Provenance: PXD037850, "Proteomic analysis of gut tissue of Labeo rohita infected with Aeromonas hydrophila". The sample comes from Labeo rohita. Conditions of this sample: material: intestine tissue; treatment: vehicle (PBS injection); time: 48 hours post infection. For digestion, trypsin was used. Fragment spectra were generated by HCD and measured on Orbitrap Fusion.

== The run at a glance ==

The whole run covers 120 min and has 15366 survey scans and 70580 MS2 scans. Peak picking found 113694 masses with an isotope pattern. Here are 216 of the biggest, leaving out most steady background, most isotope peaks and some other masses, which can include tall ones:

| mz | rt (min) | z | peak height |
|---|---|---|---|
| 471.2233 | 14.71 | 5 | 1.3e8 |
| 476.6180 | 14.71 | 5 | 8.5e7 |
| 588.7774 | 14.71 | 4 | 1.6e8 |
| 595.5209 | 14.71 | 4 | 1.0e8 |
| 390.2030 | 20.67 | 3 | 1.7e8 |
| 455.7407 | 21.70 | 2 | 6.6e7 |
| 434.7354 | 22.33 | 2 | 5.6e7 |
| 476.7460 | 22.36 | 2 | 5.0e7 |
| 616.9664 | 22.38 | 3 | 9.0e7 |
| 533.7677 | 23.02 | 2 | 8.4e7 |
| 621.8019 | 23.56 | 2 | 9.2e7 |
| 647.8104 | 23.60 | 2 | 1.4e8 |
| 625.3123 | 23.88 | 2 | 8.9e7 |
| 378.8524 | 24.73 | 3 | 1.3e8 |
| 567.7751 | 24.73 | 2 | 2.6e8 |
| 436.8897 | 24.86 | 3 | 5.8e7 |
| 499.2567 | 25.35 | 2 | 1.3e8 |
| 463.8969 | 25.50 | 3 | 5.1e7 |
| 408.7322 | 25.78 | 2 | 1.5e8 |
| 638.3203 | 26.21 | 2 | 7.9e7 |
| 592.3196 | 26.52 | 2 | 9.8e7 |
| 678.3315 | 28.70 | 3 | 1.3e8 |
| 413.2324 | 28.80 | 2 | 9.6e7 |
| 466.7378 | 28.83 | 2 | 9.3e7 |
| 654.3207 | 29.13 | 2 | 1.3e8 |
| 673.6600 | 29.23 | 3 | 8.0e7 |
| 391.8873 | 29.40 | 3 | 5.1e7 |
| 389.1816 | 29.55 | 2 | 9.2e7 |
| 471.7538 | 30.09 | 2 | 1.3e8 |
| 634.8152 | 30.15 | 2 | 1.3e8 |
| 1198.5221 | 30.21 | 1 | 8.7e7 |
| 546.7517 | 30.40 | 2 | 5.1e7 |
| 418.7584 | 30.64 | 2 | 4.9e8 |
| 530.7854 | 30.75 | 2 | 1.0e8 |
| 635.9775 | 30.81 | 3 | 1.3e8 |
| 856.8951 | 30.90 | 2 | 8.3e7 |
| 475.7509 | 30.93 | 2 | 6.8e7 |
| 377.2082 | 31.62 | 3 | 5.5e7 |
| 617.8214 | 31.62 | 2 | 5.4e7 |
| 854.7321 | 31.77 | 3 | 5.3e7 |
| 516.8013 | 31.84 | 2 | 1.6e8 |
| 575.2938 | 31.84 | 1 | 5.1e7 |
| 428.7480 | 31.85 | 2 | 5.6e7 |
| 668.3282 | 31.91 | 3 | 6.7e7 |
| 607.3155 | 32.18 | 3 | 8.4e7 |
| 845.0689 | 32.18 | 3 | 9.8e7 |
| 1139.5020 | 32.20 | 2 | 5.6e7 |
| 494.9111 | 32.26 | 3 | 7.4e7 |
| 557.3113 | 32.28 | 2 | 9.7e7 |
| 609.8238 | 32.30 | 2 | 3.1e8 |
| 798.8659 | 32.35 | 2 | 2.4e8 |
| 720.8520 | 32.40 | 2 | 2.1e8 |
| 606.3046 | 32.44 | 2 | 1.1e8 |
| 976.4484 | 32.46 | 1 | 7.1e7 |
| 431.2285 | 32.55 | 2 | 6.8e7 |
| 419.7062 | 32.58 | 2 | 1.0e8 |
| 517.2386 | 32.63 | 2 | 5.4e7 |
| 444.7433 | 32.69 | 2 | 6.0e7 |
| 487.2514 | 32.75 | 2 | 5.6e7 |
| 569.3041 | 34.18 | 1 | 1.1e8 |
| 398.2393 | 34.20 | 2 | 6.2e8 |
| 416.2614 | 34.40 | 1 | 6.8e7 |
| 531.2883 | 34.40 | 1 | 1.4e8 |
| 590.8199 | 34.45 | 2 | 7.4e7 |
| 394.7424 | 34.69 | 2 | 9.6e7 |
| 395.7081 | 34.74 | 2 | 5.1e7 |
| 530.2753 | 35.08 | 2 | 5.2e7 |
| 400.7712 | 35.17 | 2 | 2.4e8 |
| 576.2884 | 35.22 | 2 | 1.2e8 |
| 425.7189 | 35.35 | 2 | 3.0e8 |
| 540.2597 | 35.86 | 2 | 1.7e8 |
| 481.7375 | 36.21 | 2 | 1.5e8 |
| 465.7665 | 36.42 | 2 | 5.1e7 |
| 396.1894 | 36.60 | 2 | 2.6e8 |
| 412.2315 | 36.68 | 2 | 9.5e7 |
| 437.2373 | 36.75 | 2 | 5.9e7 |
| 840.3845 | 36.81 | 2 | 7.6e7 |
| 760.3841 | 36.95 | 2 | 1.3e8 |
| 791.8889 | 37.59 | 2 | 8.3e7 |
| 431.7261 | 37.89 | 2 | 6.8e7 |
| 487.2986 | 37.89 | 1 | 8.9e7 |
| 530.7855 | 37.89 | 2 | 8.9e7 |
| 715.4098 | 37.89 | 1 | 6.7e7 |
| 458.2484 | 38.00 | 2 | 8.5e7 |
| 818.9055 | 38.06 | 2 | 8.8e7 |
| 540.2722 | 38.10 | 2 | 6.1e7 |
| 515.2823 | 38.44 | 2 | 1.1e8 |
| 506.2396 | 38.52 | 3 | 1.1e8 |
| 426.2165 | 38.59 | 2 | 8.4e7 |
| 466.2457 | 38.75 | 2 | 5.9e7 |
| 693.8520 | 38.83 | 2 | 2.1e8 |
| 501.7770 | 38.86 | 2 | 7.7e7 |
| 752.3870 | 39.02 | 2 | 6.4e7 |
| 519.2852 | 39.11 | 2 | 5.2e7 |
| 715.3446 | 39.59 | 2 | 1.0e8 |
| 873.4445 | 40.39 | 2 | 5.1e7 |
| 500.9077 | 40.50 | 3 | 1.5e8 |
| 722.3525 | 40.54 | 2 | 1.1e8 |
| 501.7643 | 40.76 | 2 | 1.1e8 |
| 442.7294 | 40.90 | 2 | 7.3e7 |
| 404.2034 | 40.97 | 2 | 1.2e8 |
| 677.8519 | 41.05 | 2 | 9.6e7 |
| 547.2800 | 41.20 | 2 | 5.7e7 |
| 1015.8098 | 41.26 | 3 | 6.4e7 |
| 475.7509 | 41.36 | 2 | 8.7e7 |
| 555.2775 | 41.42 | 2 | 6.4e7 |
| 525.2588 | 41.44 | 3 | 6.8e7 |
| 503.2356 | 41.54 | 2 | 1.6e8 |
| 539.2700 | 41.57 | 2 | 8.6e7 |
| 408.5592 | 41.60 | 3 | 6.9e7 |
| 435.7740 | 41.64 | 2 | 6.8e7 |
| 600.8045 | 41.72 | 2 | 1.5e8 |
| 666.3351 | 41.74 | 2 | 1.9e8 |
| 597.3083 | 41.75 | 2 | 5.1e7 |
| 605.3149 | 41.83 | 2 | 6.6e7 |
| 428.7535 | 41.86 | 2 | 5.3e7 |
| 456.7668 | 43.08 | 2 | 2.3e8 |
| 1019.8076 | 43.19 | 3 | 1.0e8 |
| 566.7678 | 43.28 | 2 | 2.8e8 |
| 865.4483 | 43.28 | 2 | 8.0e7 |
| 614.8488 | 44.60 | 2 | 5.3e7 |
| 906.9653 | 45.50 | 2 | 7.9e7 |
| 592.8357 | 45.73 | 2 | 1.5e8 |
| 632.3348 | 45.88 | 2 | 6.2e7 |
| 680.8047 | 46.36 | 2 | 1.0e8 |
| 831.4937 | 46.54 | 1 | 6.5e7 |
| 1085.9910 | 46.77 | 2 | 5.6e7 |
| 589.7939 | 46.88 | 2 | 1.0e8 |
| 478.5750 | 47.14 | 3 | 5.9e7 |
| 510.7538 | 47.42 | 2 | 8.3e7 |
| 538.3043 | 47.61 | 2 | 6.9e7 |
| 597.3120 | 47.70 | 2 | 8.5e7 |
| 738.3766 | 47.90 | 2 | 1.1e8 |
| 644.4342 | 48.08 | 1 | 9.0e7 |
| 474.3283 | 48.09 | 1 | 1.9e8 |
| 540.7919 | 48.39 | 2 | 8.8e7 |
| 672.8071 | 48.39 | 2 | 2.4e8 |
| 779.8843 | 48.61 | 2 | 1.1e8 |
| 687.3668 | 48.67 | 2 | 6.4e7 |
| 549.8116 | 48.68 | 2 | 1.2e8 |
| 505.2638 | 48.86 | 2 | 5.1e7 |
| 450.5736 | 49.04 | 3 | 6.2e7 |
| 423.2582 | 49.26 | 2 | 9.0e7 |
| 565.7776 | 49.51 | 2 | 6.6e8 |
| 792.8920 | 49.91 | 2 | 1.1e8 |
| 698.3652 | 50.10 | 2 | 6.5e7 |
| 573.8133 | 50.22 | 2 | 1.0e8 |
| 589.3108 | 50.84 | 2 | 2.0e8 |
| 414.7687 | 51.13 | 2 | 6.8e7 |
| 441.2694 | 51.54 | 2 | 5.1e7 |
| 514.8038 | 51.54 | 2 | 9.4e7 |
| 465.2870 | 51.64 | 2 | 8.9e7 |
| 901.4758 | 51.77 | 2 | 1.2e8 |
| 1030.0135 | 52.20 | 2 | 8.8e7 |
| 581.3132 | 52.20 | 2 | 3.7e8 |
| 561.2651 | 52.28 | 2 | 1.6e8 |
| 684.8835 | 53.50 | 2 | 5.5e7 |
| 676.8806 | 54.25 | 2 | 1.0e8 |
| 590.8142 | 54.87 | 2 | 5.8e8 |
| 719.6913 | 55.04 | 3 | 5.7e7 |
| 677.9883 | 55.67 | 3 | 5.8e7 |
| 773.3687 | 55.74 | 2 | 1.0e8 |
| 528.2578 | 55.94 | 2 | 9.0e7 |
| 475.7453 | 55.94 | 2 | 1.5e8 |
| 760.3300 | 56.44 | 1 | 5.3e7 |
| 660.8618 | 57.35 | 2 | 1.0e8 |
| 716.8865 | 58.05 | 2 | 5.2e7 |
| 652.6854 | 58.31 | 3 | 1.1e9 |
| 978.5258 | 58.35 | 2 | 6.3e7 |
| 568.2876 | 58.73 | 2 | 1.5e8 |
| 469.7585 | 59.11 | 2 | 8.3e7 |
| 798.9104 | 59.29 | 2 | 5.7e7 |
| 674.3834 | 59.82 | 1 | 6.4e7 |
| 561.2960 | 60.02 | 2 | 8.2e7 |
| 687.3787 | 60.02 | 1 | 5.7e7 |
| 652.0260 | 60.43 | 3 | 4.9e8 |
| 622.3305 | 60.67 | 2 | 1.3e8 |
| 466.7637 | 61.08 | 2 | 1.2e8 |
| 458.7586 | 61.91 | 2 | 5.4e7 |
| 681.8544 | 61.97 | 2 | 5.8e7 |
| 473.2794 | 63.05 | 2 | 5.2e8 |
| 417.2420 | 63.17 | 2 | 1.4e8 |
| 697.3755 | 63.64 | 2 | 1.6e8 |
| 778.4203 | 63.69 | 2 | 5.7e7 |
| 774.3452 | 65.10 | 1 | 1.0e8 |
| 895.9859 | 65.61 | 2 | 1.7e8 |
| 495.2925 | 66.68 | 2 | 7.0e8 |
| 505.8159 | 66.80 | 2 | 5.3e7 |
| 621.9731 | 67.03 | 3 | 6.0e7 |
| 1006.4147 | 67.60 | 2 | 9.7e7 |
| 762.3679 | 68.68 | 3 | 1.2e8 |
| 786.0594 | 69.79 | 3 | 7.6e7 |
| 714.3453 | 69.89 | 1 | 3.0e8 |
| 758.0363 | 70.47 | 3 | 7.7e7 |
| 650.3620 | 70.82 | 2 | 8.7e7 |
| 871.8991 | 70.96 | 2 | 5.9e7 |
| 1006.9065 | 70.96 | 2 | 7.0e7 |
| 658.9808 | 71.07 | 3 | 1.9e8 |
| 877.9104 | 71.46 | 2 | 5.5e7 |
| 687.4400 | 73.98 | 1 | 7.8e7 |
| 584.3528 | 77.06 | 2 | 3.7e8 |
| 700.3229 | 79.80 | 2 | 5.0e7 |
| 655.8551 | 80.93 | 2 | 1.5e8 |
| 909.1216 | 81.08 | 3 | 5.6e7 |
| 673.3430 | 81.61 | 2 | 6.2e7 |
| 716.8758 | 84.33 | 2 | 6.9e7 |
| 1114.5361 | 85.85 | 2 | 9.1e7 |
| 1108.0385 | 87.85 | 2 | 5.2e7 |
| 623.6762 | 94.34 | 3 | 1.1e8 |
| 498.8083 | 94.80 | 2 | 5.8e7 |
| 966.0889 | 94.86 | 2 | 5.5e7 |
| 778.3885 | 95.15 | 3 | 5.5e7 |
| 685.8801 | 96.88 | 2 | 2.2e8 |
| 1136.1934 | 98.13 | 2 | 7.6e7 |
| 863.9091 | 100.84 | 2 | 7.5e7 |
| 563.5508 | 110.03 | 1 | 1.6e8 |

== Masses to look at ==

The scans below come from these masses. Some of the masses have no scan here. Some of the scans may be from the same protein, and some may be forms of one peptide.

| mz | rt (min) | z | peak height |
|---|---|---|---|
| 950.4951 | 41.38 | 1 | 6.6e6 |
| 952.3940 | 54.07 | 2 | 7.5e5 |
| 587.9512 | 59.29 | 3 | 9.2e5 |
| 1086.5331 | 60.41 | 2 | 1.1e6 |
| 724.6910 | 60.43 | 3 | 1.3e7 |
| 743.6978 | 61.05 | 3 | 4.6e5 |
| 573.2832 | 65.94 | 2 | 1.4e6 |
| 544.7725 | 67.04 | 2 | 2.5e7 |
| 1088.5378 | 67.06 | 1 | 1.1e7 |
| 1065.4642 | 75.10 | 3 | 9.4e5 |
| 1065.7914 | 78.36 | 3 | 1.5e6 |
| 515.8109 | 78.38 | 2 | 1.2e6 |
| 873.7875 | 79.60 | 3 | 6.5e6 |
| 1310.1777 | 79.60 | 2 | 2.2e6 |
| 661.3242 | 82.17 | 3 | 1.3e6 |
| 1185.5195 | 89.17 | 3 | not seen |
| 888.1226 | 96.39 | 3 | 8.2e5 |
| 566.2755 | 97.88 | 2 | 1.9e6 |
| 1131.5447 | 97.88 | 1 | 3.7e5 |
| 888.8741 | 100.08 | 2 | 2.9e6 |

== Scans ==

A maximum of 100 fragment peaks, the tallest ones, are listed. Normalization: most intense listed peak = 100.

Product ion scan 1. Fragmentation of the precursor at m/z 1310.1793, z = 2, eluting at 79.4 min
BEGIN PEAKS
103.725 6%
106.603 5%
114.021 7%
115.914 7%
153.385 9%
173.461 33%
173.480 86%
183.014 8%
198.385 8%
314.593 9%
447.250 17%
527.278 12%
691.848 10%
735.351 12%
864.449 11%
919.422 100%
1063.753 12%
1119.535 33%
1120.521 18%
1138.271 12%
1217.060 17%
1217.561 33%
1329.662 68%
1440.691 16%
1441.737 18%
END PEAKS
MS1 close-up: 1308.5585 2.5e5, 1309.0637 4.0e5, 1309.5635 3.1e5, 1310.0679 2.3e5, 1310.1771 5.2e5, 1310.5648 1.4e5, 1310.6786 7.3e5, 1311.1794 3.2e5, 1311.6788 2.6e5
ID: LSTAATLNQYVQPISLPSGC(cam)AAAGTK (0.60); alternatively none of these (0.40)
Source protein: trypsin (ROHU_005027, A0A498NBA2), if the peptide is right
Fragment ions: 447.250 = y5 | 527.278 = b6-18 | 735.351 = y8 | 919.422 = y10 | 1119.535 = y12 | 1329.662 = y14 | 1440.691 = y15-17

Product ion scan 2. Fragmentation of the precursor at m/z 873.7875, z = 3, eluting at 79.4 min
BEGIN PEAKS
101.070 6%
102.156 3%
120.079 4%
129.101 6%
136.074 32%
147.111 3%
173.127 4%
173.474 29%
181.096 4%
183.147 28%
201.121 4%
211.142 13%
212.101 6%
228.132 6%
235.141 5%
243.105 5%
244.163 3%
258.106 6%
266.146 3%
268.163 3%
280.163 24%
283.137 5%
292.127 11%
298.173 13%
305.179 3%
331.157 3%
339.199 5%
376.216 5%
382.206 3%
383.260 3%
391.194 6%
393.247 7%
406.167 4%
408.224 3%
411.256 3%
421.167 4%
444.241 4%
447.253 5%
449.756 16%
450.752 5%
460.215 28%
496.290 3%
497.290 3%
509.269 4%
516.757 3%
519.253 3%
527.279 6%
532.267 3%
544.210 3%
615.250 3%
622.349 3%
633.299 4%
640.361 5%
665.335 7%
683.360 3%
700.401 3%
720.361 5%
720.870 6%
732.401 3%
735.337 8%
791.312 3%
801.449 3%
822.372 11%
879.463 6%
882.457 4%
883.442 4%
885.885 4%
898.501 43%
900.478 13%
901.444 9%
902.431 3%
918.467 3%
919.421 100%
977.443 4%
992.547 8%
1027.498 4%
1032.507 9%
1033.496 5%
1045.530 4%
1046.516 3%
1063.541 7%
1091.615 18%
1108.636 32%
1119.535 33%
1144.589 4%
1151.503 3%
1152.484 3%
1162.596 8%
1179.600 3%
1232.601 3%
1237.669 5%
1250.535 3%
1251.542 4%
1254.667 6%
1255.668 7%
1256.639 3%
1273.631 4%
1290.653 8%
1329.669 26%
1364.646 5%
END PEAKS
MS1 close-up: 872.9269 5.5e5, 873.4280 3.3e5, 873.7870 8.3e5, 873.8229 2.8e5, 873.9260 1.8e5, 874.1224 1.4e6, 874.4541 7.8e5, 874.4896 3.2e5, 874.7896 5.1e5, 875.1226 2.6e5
ID: LSTAATLNQYVQPISLPSGC(cam)AAAGTK (0.99)
Source protein: trypsin (ROHU_005027, A0A498NBA2)
Fragment ions: 101.070 = Q immonium | 129.101 = y1-18 | 136.074 = Y immonium | 147.111 = y1 | 173.127 = a2 | 183.147 = internal PI-28 | 201.121 = b2 | 211.142 = internal PI | 228.132 = internal LN | 243.105 = internal NQ | 280.163 = internal PIS-18 | 292.127 = internal QY | 298.173 = internal PIS | 305.179 = y3 | 331.157 = internal STAA | 339.199 = internal QPI | 376.216 = y4 | 391.194 = internal QYV | 406.167 = internal NQY | 411.256 = internal PISL | 444.241 = b5 | 447.253 = y5 | 460.215 = y10^2 | 516.757 = y11^2 | 519.253 = internal LNQY | 527.279 = b6-18 | 544.210 = internal PSGC(cam)AA | 640.361 = b7-18 | 665.335 = y14^2 | 720.361 = y15-18^2 | 735.337 = y8 | 822.372 = y9 | 882.457 = b9-18 | 883.442 = b9-17 | 900.478 = b9 | 919.421 = y10 | 1032.507 = y11 | 1045.530 = b10-18 | 1046.516 = b10-17 | 1063.541 = b10 | 1119.535 = y12 | 1144.589 = b11-18 | 1162.596 = b11 | 1273.631 = b12-17 | 1290.653 = b12 | 1329.669 = y14
Looks chimeric with: KLAQQYFLVYQEPIPTGQLVQR [z=3] - 700.401 = y6 | 732.401 = b6 | 801.449 = y7 | 879.463 = b7 | 898.501 = y8 | 992.547 = b8 | 1091.615 = b9 | 1108.636 = y10

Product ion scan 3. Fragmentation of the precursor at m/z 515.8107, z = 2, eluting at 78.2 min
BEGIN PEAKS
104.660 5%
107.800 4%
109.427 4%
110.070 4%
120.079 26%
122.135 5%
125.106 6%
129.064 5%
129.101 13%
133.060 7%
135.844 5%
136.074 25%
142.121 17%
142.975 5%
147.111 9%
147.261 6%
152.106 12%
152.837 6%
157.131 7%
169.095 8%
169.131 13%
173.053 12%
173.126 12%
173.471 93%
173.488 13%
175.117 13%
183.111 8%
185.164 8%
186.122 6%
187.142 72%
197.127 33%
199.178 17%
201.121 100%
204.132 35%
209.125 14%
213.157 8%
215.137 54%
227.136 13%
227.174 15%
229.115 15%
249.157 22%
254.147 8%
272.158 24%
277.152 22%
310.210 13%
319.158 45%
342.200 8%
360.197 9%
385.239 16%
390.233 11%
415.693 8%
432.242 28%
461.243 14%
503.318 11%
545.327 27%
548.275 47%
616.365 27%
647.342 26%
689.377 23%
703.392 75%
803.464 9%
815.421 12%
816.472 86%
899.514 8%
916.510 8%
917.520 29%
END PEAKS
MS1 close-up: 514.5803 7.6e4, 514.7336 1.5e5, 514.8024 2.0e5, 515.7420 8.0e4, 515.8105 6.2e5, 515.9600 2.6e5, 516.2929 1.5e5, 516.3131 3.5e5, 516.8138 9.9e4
ID: LTLSALIDGK (0.50); alternatively LTLSALLDGK (0.50)
Source protein: Non-selective voltage-gated ion channel VDAC1 (ROHU_019094, A0A498N8F6)
Fragment ions (top candidate): 129.101 = y1-18 | 147.111 = y1 | 173.053 = internal DG | 173.126 = internal LS-28 | 183.111 = internal LS-18 | 186.122 = y2-18 | 187.142 = a2 | 197.127 = b2-18 | 199.178 = internal LI-28 | 201.121 = internal LS | 204.132 = y2 | 215.137 = b2 | 227.174 = internal LI | 229.115 = internal ID | 254.147 = internal LSA-18 | 272.158 = internal LSA | 310.210 = b3-18 | 319.158 = y3 | 342.200 = internal LID | 385.239 = internal LSAL | 432.242 = y4 | 545.327 = y5 | 616.365 = y6 | 703.392 = y7 | 816.472 = y8 | 899.514 = y9-18 | 917.520 = y9

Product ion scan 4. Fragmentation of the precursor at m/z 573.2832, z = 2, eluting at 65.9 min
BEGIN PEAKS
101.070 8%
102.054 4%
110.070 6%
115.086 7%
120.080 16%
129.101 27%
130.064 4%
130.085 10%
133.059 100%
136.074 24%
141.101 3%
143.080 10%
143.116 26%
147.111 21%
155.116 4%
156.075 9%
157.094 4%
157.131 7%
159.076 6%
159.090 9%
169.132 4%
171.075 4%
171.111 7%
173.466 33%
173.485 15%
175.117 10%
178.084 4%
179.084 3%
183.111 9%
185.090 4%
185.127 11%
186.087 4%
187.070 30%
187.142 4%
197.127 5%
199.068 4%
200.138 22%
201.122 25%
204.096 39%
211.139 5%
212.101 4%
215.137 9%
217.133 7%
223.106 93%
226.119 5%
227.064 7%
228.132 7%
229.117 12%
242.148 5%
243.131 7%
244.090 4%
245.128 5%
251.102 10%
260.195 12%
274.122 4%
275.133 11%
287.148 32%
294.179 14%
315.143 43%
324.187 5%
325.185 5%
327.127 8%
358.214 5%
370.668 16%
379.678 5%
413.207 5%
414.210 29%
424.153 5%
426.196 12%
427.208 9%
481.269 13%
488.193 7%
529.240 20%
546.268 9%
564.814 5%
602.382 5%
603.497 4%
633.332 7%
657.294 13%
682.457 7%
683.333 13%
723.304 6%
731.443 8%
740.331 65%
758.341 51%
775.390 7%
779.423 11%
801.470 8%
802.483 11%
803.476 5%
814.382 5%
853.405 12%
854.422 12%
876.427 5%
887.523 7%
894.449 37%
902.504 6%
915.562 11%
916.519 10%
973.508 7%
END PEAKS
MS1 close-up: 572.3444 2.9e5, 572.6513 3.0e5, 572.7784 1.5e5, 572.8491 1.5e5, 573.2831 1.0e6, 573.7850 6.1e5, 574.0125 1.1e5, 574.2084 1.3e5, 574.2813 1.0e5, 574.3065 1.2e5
ID: (cam)-AWVDQTIAAN (0.75); alternatively none of these (0.25)
Source protein: chymotrypsin (ROHU_024464, A0A498MID9), if the peptide is right
Fragment ions: 101.070 = a1 | 133.059 = y1 | 159.090 = W immonium | 186.087 = y2-18 | 187.070 = y2-17 | 204.096 = y2 | 275.133 = y3 | 287.148 = a2 | 315.143 = b2 | 414.210 = b3 | 529.240 = b4 | 657.294 = b5 | 740.331 = b6-18 | 758.341 = b6 | 814.382 = y8-17

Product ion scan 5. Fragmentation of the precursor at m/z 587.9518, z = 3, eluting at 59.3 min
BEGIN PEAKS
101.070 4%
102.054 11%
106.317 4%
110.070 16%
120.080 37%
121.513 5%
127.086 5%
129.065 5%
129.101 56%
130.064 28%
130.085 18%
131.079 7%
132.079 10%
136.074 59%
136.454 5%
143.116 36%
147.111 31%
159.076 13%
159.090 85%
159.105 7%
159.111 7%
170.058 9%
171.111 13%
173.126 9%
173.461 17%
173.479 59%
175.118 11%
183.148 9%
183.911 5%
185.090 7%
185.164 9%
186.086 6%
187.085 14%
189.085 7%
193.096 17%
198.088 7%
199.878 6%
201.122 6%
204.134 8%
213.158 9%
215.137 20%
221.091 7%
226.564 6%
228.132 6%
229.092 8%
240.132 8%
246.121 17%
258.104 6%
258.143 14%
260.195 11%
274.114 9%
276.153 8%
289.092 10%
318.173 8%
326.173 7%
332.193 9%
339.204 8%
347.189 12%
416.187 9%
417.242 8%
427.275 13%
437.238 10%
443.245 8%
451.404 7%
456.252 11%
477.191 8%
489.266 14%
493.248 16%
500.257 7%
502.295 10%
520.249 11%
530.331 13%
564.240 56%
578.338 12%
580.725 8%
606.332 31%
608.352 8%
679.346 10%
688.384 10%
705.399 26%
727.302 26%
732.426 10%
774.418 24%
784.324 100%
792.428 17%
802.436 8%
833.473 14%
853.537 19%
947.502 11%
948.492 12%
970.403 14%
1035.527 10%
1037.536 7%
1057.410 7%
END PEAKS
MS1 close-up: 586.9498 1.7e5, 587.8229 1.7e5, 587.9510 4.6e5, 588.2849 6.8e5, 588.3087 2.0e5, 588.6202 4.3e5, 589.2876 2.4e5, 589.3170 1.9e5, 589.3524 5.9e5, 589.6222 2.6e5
ID: GQLHGIVSWGYGC(cam)AEK (0.99)
Source protein: trypsin (ROHU_005027, A0A498NBA2)
Fragment ions: 101.070 = Q immonium | 102.054 = E immonium | 110.070 = H immonium | 129.101 = y1-18 | 130.085 = y1-17 | 136.074 = Y immonium | 143.116 = internal GI-28 | 147.111 = y1 | 159.090 = W immonium | 171.111 = internal GI | 185.164 = internal IV-28 | 186.086 = b2 | 193.096 = internal GY-28 | 213.158 = internal IV | 221.091 = internal GY | 258.143 = y2-18 | 274.114 = y5-17^2 | 276.153 = y2 | 289.092 = internal GC(cam)A | 347.189 = y3 | 477.191 = y8-17^2 | 493.248 = b5 | 564.240 = y5 | 578.338 = a6 | 606.332 = b6 | 705.399 = b7 | 727.302 = y6 | 774.418 = b8-18 | 784.324 = y7 | 792.428 = b8 | 970.403 = y8 | 1035.527 = b10

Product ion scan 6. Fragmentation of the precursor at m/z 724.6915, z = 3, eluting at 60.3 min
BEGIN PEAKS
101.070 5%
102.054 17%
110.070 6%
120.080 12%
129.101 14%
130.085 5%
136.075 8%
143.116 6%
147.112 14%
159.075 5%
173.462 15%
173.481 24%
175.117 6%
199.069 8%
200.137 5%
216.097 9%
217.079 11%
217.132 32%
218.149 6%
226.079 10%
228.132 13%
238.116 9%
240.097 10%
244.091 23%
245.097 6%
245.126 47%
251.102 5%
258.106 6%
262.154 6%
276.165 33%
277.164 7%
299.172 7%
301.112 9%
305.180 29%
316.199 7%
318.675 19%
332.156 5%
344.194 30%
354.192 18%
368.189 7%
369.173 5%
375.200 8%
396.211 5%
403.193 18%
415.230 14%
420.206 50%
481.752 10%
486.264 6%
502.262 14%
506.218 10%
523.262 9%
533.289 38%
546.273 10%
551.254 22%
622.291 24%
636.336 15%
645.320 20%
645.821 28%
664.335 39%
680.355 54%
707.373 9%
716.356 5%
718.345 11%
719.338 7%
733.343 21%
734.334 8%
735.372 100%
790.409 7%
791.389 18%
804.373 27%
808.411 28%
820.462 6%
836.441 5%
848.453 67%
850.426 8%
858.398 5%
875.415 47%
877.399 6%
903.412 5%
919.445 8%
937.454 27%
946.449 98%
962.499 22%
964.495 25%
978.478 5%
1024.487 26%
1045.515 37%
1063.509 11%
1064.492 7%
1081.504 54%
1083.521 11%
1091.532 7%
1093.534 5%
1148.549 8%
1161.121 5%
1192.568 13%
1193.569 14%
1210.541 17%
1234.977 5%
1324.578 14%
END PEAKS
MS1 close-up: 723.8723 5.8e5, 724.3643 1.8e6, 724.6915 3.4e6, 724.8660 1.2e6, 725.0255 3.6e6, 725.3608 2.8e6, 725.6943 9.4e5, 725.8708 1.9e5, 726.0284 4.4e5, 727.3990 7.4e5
ID: LGEHNIAINEGSEQFIDSAK (0.99)
Source protein: trypsin (ROHU_005027, A0A498NBA2)
Fragment ions: 101.070 = Q immonium | 102.054 = E immonium | 110.070 = H immonium | 120.080 = F immonium | 129.101 = y1-18 | 130.085 = y1-17 | 143.116 = a2 | 147.112 = y1 | 159.075 = internal SA | 199.069 = internal SE-18 | 200.137 = y2-18 | 216.097 = internal NE-28 | 217.079 = internal SE | 218.149 = y2 | 226.079 = internal NE-18 | 228.132 = internal NI | 240.097 = internal EQ-18 | 244.091 = internal NE | 258.106 = internal EQ | 301.112 = internal NEG | 305.180 = y3 | 368.189 = b7^2 | 420.206 = y4 | 481.752 = b9^2 | 533.289 = y5 | 546.273 = b10^2 | 551.254 = b5 | 664.335 = b6 | 680.355 = y6 | 707.373 = a7 | 718.345 = b7-17 | 719.338 = y13^2 | 735.372 = b7 | 790.409 = y7-18 | 791.389 = y7-17 | 808.411 = y7 | 820.462 = a8 | 848.453 = b8 | 919.445 = y8-18 | 937.454 = y8 | 962.499 = b9 | 1024.487 = y9 | 1064.492 = y10-17 | 1081.504 = y10 | 1091.532 = b10 | 1148.549 = b11 | 1210.541 = y11 | 1324.578 = y12

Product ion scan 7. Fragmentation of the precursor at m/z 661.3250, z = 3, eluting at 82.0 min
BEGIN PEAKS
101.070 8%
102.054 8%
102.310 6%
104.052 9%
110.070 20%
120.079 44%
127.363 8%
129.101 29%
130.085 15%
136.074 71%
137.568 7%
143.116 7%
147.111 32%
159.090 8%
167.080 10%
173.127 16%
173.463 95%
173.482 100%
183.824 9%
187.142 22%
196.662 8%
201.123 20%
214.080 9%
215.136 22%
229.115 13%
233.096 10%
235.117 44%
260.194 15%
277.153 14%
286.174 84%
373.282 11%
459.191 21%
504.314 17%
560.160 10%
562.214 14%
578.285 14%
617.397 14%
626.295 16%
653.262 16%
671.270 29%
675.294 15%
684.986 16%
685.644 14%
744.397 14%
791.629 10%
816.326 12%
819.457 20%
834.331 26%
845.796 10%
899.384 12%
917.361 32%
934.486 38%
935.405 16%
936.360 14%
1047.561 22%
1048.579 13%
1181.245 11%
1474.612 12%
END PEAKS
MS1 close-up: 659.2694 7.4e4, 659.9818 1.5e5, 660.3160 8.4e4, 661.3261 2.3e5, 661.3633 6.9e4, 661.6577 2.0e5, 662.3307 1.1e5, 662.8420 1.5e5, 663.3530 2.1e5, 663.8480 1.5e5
ID: HPSFDSYTLDSDIMLIK (0.99)
Source protein: trypsin (ROHU_005027, A0A498NBA2)
Fragment ions: 104.052 = M immonium | 110.070 = H immonium | 120.079 = F immonium | 129.101 = y1-18 | 130.085 = y1-17 | 136.074 = Y immonium | 147.111 = y1 | 187.142 = y3^2 | 201.123 = internal LD-28 | 215.136 = internal TL | 229.115 = internal LD | 235.117 = b2 | 260.194 = y2 | 373.282 = y3 | 459.191 = b8-18^2 | 504.314 = y4 | 617.397 = y5 | 653.262 = b6-18 | 671.270 = b6 | 816.326 = b7-18 | 819.457 = y7 | 834.331 = b7 | 917.361 = b8-18 | 934.486 = y8 | 1047.561 = y9

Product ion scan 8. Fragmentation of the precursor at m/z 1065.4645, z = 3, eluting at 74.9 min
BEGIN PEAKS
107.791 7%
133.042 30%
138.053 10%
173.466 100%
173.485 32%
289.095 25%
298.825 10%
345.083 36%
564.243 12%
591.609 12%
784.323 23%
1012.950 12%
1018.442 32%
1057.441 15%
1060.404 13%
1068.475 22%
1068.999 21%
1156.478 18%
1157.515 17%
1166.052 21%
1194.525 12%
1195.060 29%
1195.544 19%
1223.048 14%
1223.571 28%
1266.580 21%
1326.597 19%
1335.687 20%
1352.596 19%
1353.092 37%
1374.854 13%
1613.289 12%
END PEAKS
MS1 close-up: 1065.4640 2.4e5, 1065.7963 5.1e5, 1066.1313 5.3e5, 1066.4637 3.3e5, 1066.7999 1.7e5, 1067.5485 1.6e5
ID: DSC(cam)QGDSGGPVVC(cam)NGQLHGIVSWGYGC(cam)AEK (0.90)
Source protein: trypsin (ROHU_005027, A0A498NBA2)
Fragment ions: 133.042 = C(cam) immonium | 289.095 = internal GC(cam)A | 345.083 = b3-18 | 564.243 = y5 | 784.323 = y7 | 1018.442 = y18^2 | 1057.441 = y9 | 1060.404 = b11 | 1156.478 = y10 | 1157.515 = y21-17^2 | 1166.052 = y21^2 | 1223.048 = y23^2 | 1266.580 = y24^2 | 1326.597 = y12 | 1352.596 = y26^2 | 1353.092 = y26^2 13C

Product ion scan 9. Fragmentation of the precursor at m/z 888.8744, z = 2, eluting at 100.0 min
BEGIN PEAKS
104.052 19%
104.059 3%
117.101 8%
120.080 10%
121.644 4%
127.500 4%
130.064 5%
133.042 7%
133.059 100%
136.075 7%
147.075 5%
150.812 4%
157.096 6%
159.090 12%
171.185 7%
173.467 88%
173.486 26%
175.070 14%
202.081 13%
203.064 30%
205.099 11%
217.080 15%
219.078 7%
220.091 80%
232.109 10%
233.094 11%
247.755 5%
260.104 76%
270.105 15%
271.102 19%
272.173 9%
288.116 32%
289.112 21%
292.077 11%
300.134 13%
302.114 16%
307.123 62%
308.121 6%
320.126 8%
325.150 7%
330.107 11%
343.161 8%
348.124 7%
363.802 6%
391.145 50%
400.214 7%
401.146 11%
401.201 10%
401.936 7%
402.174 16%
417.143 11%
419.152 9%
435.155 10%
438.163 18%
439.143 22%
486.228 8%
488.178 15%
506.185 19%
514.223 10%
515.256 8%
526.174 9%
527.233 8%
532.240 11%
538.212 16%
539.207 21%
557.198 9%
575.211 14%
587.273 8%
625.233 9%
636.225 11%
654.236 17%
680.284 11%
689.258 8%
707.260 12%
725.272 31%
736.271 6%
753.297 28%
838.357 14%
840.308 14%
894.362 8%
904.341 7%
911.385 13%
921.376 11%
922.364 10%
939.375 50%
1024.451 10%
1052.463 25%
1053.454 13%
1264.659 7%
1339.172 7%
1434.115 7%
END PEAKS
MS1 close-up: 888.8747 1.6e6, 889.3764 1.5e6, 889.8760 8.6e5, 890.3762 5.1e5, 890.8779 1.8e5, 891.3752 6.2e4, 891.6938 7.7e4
ID: VC(cam)MFSQWIADTMSSN (0.99)
Source protein: trypsin (ROHU_005027, A0A498NBA2)
Fragment ions: 104.052 = M immonium | 120.080 = F immonium | 133.042 = C(cam) immonium | 133.059 = y1 | 147.075 = internal SS-28 | 159.090 = W immonium | 175.070 = internal SS | 202.081 = y2-18 | 203.064 = y2-17 | 205.099 = internal TM-28 | 217.080 = internal DT | 219.078 = internal MS | 220.091 = y2 | 232.109 = a2 | 233.094 = internal TM | 260.104 = b2 | 270.105 = internal ADT-18 | 288.116 = internal ADT | 289.112 = y3-18 | 292.077 = internal C(cam)M | 302.114 = internal TMS-18 | 307.123 = y3 | 320.126 = internal TMS | 391.145 = b3 | 401.201 = internal IADT | 402.174 = internal SQW | 435.155 = internal DTMS | 438.163 = y4 | 439.143 = internal C(cam)MF | 486.228 = internal WIAD | 515.256 = internal SQWI | 526.174 = internal C(cam)MFS | 538.212 = b4 | 539.207 = y5 | 636.225 = y6-18 | 654.236 = y6 | 707.260 = y7-18 | 725.272 = y7 | 736.271 = b6-17 | 753.297 = b6 | 838.357 = y8 | 911.385 = a7 | 921.376 = b7-18 | 939.375 = b7 | 1052.463 = b8

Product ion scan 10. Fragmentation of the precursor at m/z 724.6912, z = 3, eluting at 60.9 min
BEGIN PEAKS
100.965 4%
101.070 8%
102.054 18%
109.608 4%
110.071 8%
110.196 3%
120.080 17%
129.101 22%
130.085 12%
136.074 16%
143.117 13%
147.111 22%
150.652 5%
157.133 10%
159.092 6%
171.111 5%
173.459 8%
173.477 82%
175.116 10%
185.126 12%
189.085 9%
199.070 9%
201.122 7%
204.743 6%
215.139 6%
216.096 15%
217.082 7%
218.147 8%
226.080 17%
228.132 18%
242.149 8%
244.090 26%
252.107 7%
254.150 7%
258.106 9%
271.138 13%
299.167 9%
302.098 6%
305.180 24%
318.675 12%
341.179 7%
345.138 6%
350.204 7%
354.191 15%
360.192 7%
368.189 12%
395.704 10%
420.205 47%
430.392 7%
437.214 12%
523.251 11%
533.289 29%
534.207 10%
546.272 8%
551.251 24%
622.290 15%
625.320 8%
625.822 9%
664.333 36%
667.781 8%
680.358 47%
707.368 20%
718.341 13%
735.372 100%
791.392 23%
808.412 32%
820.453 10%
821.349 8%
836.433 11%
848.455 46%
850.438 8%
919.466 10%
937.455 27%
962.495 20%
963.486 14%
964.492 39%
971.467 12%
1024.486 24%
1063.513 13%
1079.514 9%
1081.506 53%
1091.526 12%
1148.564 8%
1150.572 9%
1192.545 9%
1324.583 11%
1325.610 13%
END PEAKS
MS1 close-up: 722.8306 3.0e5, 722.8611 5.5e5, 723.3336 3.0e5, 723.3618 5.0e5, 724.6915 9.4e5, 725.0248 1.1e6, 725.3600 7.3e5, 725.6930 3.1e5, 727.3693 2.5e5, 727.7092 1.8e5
Same precursor as scan 6. Shared peaks include that scan's y4, y5, y6, y7, y8, y9, y10 and y12.
ID: LGEHNIAINEGSEQFIDSAK (0.99)
Source protein: trypsin (ROHU_005027, A0A498NBA2)
Fragment ions: 101.070 = Q immonium | 102.054 = E immonium | 110.071 = H immonium | 120.080 = F immonium | 129.101 = y1-18 | 130.085 = y1-17 | 143.117 = a2 | 147.111 = y1 | 157.133 = internal IA-28 | 171.111 = b2 | 185.126 = internal IA | 189.085 = internal SE-28 | 199.070 = internal SE-18 | 201.122 = y2-17 | 216.096 = internal NE-28 | 217.082 = internal SE | 218.147 = y2 | 226.080 = internal NE-18 | 228.132 = internal NI | 244.090 = internal NE | 252.107 = internal HN | 258.106 = internal EQ | 299.167 = internal NIA | 305.180 = y3 | 345.138 = internal SEQ | 368.189 = b7^2 | 395.704 = y7-18^2 | 420.205 = y4 | 437.214 = b4 | 533.289 = y5 | 546.272 = b10^2 | 551.251 = b5 | 664.333 = b6 | 680.358 = y6 | 718.341 = b7-17 | 735.372 = b7 | 791.392 = y7-17 | 808.412 = y7 | 848.455 = b8 | 937.455 = y8 | 962.495 = b9 | 1024.486 = y9 | 1081.506 = y10 | 1091.526 = b10 | 1148.564 = b11 | 1192.545 = y11-18 | 1324.583 = y12

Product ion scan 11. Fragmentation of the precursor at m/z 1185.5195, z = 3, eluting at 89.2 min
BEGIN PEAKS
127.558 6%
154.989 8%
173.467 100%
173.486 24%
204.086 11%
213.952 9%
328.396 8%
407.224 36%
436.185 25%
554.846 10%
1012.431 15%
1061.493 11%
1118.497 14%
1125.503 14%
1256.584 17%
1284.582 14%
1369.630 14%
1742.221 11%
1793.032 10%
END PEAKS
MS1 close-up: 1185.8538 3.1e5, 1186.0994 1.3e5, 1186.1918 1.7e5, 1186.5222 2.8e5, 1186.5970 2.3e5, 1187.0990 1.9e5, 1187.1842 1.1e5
ID: THWGSNITDIMIC(cam)AGASGVSSC(cam)MGDSGGPLVC(cam)EK (0.60); alternatively none of these (0.40)
Source protein: chymotrypsin (ROHU_024464, A0A498MID9), if the peptide is right
Fragment ions: 436.185 = y3 | 1012.431 = b9 | 1061.493 = y10 | 1118.497 = y11 | 1125.503 = b10 | 1256.584 = b11 | 1369.630 = b12

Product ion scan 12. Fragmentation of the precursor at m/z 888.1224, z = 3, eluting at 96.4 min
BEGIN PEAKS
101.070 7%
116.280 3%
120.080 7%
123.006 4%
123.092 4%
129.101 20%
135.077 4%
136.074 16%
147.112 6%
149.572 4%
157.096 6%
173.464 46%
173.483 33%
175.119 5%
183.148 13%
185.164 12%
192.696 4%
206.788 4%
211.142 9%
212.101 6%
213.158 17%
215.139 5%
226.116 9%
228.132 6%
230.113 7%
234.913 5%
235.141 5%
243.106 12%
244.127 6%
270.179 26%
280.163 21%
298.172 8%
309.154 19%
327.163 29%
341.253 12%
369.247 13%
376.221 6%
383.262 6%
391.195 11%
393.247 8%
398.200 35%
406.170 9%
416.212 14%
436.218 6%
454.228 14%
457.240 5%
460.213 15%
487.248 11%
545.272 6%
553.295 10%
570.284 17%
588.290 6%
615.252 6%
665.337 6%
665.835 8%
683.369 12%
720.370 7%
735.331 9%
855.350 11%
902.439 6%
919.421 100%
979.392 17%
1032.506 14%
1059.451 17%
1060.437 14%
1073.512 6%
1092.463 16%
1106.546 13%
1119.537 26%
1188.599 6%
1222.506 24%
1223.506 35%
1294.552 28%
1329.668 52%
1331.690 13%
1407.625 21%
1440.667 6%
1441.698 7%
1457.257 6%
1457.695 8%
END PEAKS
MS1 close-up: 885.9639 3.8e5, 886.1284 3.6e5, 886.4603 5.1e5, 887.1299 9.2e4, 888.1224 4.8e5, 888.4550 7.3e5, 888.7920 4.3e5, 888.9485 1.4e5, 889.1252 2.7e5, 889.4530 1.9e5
Relative to scan 2, this peptide measures about 43.00 Da heavier. Shared peaks include scan 2's y4, y8, y10, y10^2, y11, y12, y14 and y14^2. Shifted by that mass: scan 2's b2 to 244.127, b5 to 487.248, b10 to 1106.546.
ID: (carb)-LSTAATLNQYVQPISLPSGC(cam)AAAGTK (0.90)
Source protein: trypsin (ROHU_005027, A0A498NBA2)
Fragment ions: 101.070 = Q immonium | 129.101 = a1 | 136.074 = Y immonium | 147.112 = y1 | 157.096 = b1 | 183.148 = internal PI-28 | 211.142 = internal PI | 212.101 = internal AGT-18 | 215.139 = internal TL | 226.116 = b2-18 | 228.132 = internal LN | 230.113 = internal AGT | 243.106 = internal NQ | 244.127 = b2 | 280.163 = internal PIS-18 | 298.172 = internal PIS | 327.163 = b3-18 | 376.221 = y4 | 391.195 = internal QYV | 398.200 = b4-18 | 406.170 = internal NQY | 416.212 = b4 | 457.240 = internal TLNQ | 460.213 = y10^2 | 487.248 = b5 | 570.284 = b6-18 | 588.290 = b6 | 665.337 = y14^2 | 665.835 = y14^2 13C | 683.369 = b7-18 | 720.370 = y15-18^2 | 735.331 = y8 | 919.421 = y10 | 1032.506 = y11 | 1106.546 = b10 | 1119.537 = y12 | 1329.668 = y14

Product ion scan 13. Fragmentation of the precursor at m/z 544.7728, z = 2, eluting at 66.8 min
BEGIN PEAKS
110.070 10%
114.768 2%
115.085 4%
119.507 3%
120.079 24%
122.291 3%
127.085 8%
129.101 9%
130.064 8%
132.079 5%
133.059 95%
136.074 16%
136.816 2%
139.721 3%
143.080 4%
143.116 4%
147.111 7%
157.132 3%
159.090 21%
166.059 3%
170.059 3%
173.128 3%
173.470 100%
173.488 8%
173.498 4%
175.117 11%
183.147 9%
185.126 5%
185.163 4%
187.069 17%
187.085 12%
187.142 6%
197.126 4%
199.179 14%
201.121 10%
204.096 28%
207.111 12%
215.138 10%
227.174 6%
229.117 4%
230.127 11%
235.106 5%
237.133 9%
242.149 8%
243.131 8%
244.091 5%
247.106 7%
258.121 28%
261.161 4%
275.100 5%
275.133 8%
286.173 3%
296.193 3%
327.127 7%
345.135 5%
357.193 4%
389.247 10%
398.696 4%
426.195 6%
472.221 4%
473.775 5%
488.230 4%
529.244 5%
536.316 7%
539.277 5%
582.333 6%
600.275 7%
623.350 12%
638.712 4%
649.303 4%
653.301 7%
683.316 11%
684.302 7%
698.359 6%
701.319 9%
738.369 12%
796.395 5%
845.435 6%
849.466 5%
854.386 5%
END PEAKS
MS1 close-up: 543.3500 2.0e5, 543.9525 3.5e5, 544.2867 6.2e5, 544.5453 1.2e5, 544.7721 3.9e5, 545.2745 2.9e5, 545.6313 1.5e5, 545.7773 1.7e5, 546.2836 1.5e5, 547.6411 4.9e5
ID: AWVDQTIAAN (0.99)
Source protein: chymotrypsin (ROHU_024464, A0A498MID9)
Fragment ions: 133.059 = y1 | 159.090 = W immonium | 187.069 = y2-17 | 204.096 = y2 | 230.127 = a2 | 258.121 = b2 | 275.133 = y3 | 286.173 = internal TIA | 327.127 = internal DQT-18 | 345.135 = internal DQT | 357.193 = b3 | 472.221 = b4 | 600.275 = b5 | 683.316 = b6-18 | 684.302 = b6-17 | 701.319 = b6 | 796.395 = b7-18

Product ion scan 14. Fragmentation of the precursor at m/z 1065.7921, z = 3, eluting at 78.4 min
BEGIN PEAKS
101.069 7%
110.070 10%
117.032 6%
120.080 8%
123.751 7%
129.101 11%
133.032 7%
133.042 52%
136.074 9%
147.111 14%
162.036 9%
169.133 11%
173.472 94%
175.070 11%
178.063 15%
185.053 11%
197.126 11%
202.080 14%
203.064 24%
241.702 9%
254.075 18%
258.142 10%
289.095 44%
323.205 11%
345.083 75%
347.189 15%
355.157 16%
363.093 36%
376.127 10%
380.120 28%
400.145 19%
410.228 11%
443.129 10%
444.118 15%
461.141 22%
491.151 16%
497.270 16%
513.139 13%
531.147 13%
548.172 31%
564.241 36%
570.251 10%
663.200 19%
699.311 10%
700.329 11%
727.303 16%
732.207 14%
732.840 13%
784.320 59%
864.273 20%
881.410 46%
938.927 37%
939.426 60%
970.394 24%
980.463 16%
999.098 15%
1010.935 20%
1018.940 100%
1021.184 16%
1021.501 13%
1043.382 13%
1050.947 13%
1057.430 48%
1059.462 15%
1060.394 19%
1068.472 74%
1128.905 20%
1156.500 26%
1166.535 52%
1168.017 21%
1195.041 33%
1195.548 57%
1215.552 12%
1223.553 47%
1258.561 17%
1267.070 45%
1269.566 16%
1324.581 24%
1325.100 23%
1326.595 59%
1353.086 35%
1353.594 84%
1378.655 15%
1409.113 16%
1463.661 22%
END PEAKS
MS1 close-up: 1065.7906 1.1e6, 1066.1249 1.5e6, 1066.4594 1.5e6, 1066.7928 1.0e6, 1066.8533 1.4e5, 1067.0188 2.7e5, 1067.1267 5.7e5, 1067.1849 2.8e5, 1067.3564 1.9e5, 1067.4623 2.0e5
Compared with scan 8, this peptide measures about 0.98 Da heavier. The peaks in common include scan 8's b11, y5, y7, y9, y10 and y12. Shifted by that mass, divided by the ion's charge: that scan's y18^2 to 1018.940, y21^2 to 1166.535, y23^2 to 1223.553, y24^2 to 1267.070, y26^2 to 1353.086.
ID: DSC(cam)QGDSGGPVVC(cam)N(deam)GQLHGIVSWGYGC(cam)AEK (0.98)
Source protein: trypsin (ROHU_005027, A0A498NBA2)
Fragment ions: 101.069 = Q immonium | 110.070 = H immonium | 129.101 = y1-18 | 133.042 = C(cam) immonium | 136.074 = Y immonium | 147.111 = y1 | 169.133 = internal PV-28 | 175.070 = a2 | 185.053 = b2-18 | 197.126 = internal PV | 202.080 = internal SGG | 203.064 = b2 | 258.142 = y2-18 | 289.095 = internal C(cam)Q | 345.083 = b3-18 | 347.189 = y3 | 363.093 = b3 | 376.127 = internal SC(cam)Q | 461.141 = internal C(cam)QGD | 491.151 = b4 | 531.147 = b5-17 | 548.172 = b5 | 564.241 = y5 | 663.200 = b6 | 727.303 = y6 | 784.320 = y7 | 864.273 = b9 | 881.410 = y16^2 | 938.927 = y17^2 | 939.426 = y17^2 13C | 970.394 = y8 | 1018.940 = y18^2 | 1057.430 = y9 | 1059.462 = y19-18^2 | 1060.394 = b11 | 1068.472 = y19^2 | 1156.500 = y10 | 1166.535 = y21^2 | 1195.041 = y22^2 | 1195.548 = y22^2 13C | 1223.553 = y23^2 | 1258.561 = y24-17^2 | 1267.070 = y24^2 | 1269.566 = y11 | 1324.581 = y25^2 | 1326.595 = y12 | 1353.086 = y26^2 | 1353.594 = y26^2 13C | 1463.661 = y13

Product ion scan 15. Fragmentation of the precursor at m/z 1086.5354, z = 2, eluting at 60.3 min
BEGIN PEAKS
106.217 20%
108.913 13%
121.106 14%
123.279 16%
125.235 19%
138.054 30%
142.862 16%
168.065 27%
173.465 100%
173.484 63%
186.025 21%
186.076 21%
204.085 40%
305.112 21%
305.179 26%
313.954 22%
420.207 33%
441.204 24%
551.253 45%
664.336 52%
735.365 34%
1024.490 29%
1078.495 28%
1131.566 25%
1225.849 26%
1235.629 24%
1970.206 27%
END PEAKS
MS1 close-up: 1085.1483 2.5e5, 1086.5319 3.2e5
Same neutral mass as scan 6, in a different charge state and at about the same time. The peaks in common include that scan's b5, b6, b7, y3, y4 and y9.
ID: LGEHNIAINEGSEQFIDSAK (0.90)
Source protein: trypsin (ROHU_005027, A0A498NBA2)
Fragment ions: 305.179 = y3 | 420.207 = y4 | 551.253 = b5 | 664.336 = b6 | 735.365 = b7 | 1024.490 = y9

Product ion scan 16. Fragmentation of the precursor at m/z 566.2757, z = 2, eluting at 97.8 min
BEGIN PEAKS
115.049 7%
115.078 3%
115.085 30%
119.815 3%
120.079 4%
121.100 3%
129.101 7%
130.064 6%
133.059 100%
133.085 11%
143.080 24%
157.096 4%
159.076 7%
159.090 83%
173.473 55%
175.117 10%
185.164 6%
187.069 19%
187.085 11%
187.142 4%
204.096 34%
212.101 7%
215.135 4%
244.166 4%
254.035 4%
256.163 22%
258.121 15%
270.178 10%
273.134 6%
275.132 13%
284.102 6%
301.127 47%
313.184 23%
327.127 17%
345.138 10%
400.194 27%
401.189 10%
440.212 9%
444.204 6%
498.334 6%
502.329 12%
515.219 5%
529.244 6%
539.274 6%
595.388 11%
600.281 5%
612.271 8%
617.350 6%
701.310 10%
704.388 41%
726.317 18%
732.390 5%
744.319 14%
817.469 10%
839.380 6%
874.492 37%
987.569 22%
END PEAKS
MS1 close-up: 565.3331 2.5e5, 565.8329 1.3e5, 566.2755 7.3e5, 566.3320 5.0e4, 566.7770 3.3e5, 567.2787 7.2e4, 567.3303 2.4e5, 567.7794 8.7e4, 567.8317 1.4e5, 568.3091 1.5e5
Relative to scan 13, this peptide measures about 43.01 Da heavier. The peaks in common include scan 13's y1, y2 and y3. Moved by the same mass: scan 13's b2 to 301.127, b3 to 400.194, b4 to 515.219, b6 to 744.319.
ID: (carb)-AWVDQTIAAN (0.90)
Source protein: chymotrypsin (ROHU_024464, A0A498MID9)
Fragment ions: 115.049 = b1 | 115.085 = internal AA-28 | 133.059 = y1 | 143.080 = internal AA | 159.090 = W immonium | 187.069 = y2-17 | 187.142 = internal TI-28 | 204.096 = y2 | 215.135 = internal TI | 256.163 = internal IAA | 273.134 = a2 | 275.132 = y3 | 301.127 = b2 | 327.127 = internal DQT-18 | 345.138 = internal DQT | 400.194 = b3 | 444.204 = internal VDQT | 515.219 = b4 | 726.317 = b6-18 | 744.319 = b6

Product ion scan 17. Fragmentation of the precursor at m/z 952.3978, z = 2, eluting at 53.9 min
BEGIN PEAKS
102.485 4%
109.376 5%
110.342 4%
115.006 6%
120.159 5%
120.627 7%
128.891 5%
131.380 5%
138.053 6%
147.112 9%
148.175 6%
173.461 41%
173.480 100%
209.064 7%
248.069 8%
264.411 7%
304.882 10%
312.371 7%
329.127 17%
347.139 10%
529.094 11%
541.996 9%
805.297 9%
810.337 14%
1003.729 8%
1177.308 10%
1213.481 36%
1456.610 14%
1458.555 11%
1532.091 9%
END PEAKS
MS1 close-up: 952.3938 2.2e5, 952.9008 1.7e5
ID: C(cam)SVTGWGNTMSSTADSDK (0.90)
Source protein: trypsin (ROHU_005027, A0A498NBA2)
Fragment ions: 147.112 = y1 | 248.069 = b2 | 329.127 = b3-18 | 347.139 = b3 | 810.337 = y8 | 1213.481 = y12 | 1456.610 = y14

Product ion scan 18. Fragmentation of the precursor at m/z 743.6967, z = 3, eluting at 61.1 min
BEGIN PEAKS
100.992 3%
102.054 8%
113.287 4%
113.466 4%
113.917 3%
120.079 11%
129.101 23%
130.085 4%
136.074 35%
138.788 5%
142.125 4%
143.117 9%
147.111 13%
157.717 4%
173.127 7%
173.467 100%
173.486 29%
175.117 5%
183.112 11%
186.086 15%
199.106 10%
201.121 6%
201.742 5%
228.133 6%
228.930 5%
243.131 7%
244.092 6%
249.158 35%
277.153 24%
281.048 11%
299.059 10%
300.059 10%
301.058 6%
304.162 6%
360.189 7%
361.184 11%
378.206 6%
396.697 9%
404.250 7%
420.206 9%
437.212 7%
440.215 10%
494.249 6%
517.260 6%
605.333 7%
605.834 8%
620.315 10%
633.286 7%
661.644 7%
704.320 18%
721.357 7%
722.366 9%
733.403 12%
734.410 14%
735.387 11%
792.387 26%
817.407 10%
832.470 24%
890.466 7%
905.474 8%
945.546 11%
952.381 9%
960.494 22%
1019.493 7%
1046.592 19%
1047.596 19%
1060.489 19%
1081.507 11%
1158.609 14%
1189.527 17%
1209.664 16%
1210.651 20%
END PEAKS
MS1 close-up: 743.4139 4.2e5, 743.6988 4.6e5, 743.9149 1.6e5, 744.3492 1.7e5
ID: (cam)-LGEHNIAINEGSEQFIDSAK (0.25); alternatively none of these (0.75)
Source protein: trypsin (ROHU_005027, A0A498NBA2), if the peptide is right
Fragment ions: 102.054 = E immonium | 120.079 = F immonium | 129.101 = y1-18 | 130.085 = y1-17 | 143.117 = a1 | 147.111 = y1 | 201.121 = y2-17 | 228.133 = b2 | 361.184 = b6^2 | 396.697 = b7^2 | 420.206 = y4 | 704.320 = b6-17 | 721.357 = b6 | 792.387 = b7 | 905.474 = b8 | 1081.507 = y10

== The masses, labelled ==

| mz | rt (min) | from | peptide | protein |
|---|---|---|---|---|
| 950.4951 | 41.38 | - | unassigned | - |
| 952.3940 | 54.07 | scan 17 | C(cam)SVTGWGNTMSSTADSDK | trypsin (A0A498NBA2) |
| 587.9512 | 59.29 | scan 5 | GQLHGIVSWGYGC(cam)AEK | trypsin (A0A498NBA2) |
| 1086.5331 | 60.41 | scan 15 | LGEHNIAINEGSEQFIDSAK | trypsin (A0A498NBA2) |
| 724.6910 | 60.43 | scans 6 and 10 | LGEHNIAINEGSEQFIDSAK | trypsin (A0A498NBA2) |
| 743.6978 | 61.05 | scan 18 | (cam)-LGEHNIAINEGSEQFIDSAK (only a guess) | trypsin (A0A498NBA2), if the peptide is right |
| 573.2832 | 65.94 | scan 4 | (cam)-AWVDQTIAAN (uncertain) | chymotrypsin (A0A498MID9), if the peptide is right |
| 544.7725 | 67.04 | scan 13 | AWVDQTIAAN | chymotrypsin (A0A498MID9) |
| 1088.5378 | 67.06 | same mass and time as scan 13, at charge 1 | AWVDQTIAAN | chymotrypsin (A0A498MID9) |
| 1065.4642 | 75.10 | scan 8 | DSC(cam)QGDSGGPVVC(cam)NGQLHGIVSWGYGC(cam)AEK | trypsin (A0A498NBA2) |
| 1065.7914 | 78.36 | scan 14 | DSC(cam)QGDSGGPVVC(cam)N(deam)GQLHGIVSWGYGC(cam)AEK | trypsin (A0A498NBA2) |
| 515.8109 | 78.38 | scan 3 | LTLSALIDGK (I or L uncertain) | Non-selective voltage-gated ion channel VDAC1 (A0A498N8F6) |
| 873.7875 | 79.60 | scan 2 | LSTAATLNQYVQPISLPSGC(cam)AAAGTK | trypsin (A0A498NBA2) |
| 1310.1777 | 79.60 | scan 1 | LSTAATLNQYVQPISLPSGC(cam)AAAGTK (uncertain) | trypsin (A0A498NBA2), if the peptide is right |
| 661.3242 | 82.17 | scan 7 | HPSFDSYTLDSDIMLIK | trypsin (A0A498NBA2) |
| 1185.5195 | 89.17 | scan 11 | THWGSNITDIMIC(cam)AGASGVSSC(cam)MGDSGGPLVC(cam)EK (uncertain) | chymotrypsin (A0A498MID9), if the peptide is right |
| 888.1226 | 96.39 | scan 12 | (carb)-LSTAATLNQYVQPISLPSGC(cam)AAAGTK | trypsin (A0A498NBA2) |
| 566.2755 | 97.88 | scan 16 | (carb)-AWVDQTIAAN | chymotrypsin (A0A498MID9) |
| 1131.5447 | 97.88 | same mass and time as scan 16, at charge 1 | (carb)-AWVDQTIAAN | chymotrypsin (A0A498MID9) |
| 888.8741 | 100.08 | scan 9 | VC(cam)MFSQWIADTMSSN | trypsin (A0A498NBA2) |

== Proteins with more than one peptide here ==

- Scans 2, 5, 6, 7, 8, 9, 10, 12, 14, 15 and 17: 7 peptides of trypsin (ROHU_005027, A0A498NBA2). These scans cover residues 70-89, 93-153, 190-219 and 228-242 of its 242 residues. Scans 1 and 18 may belong here too.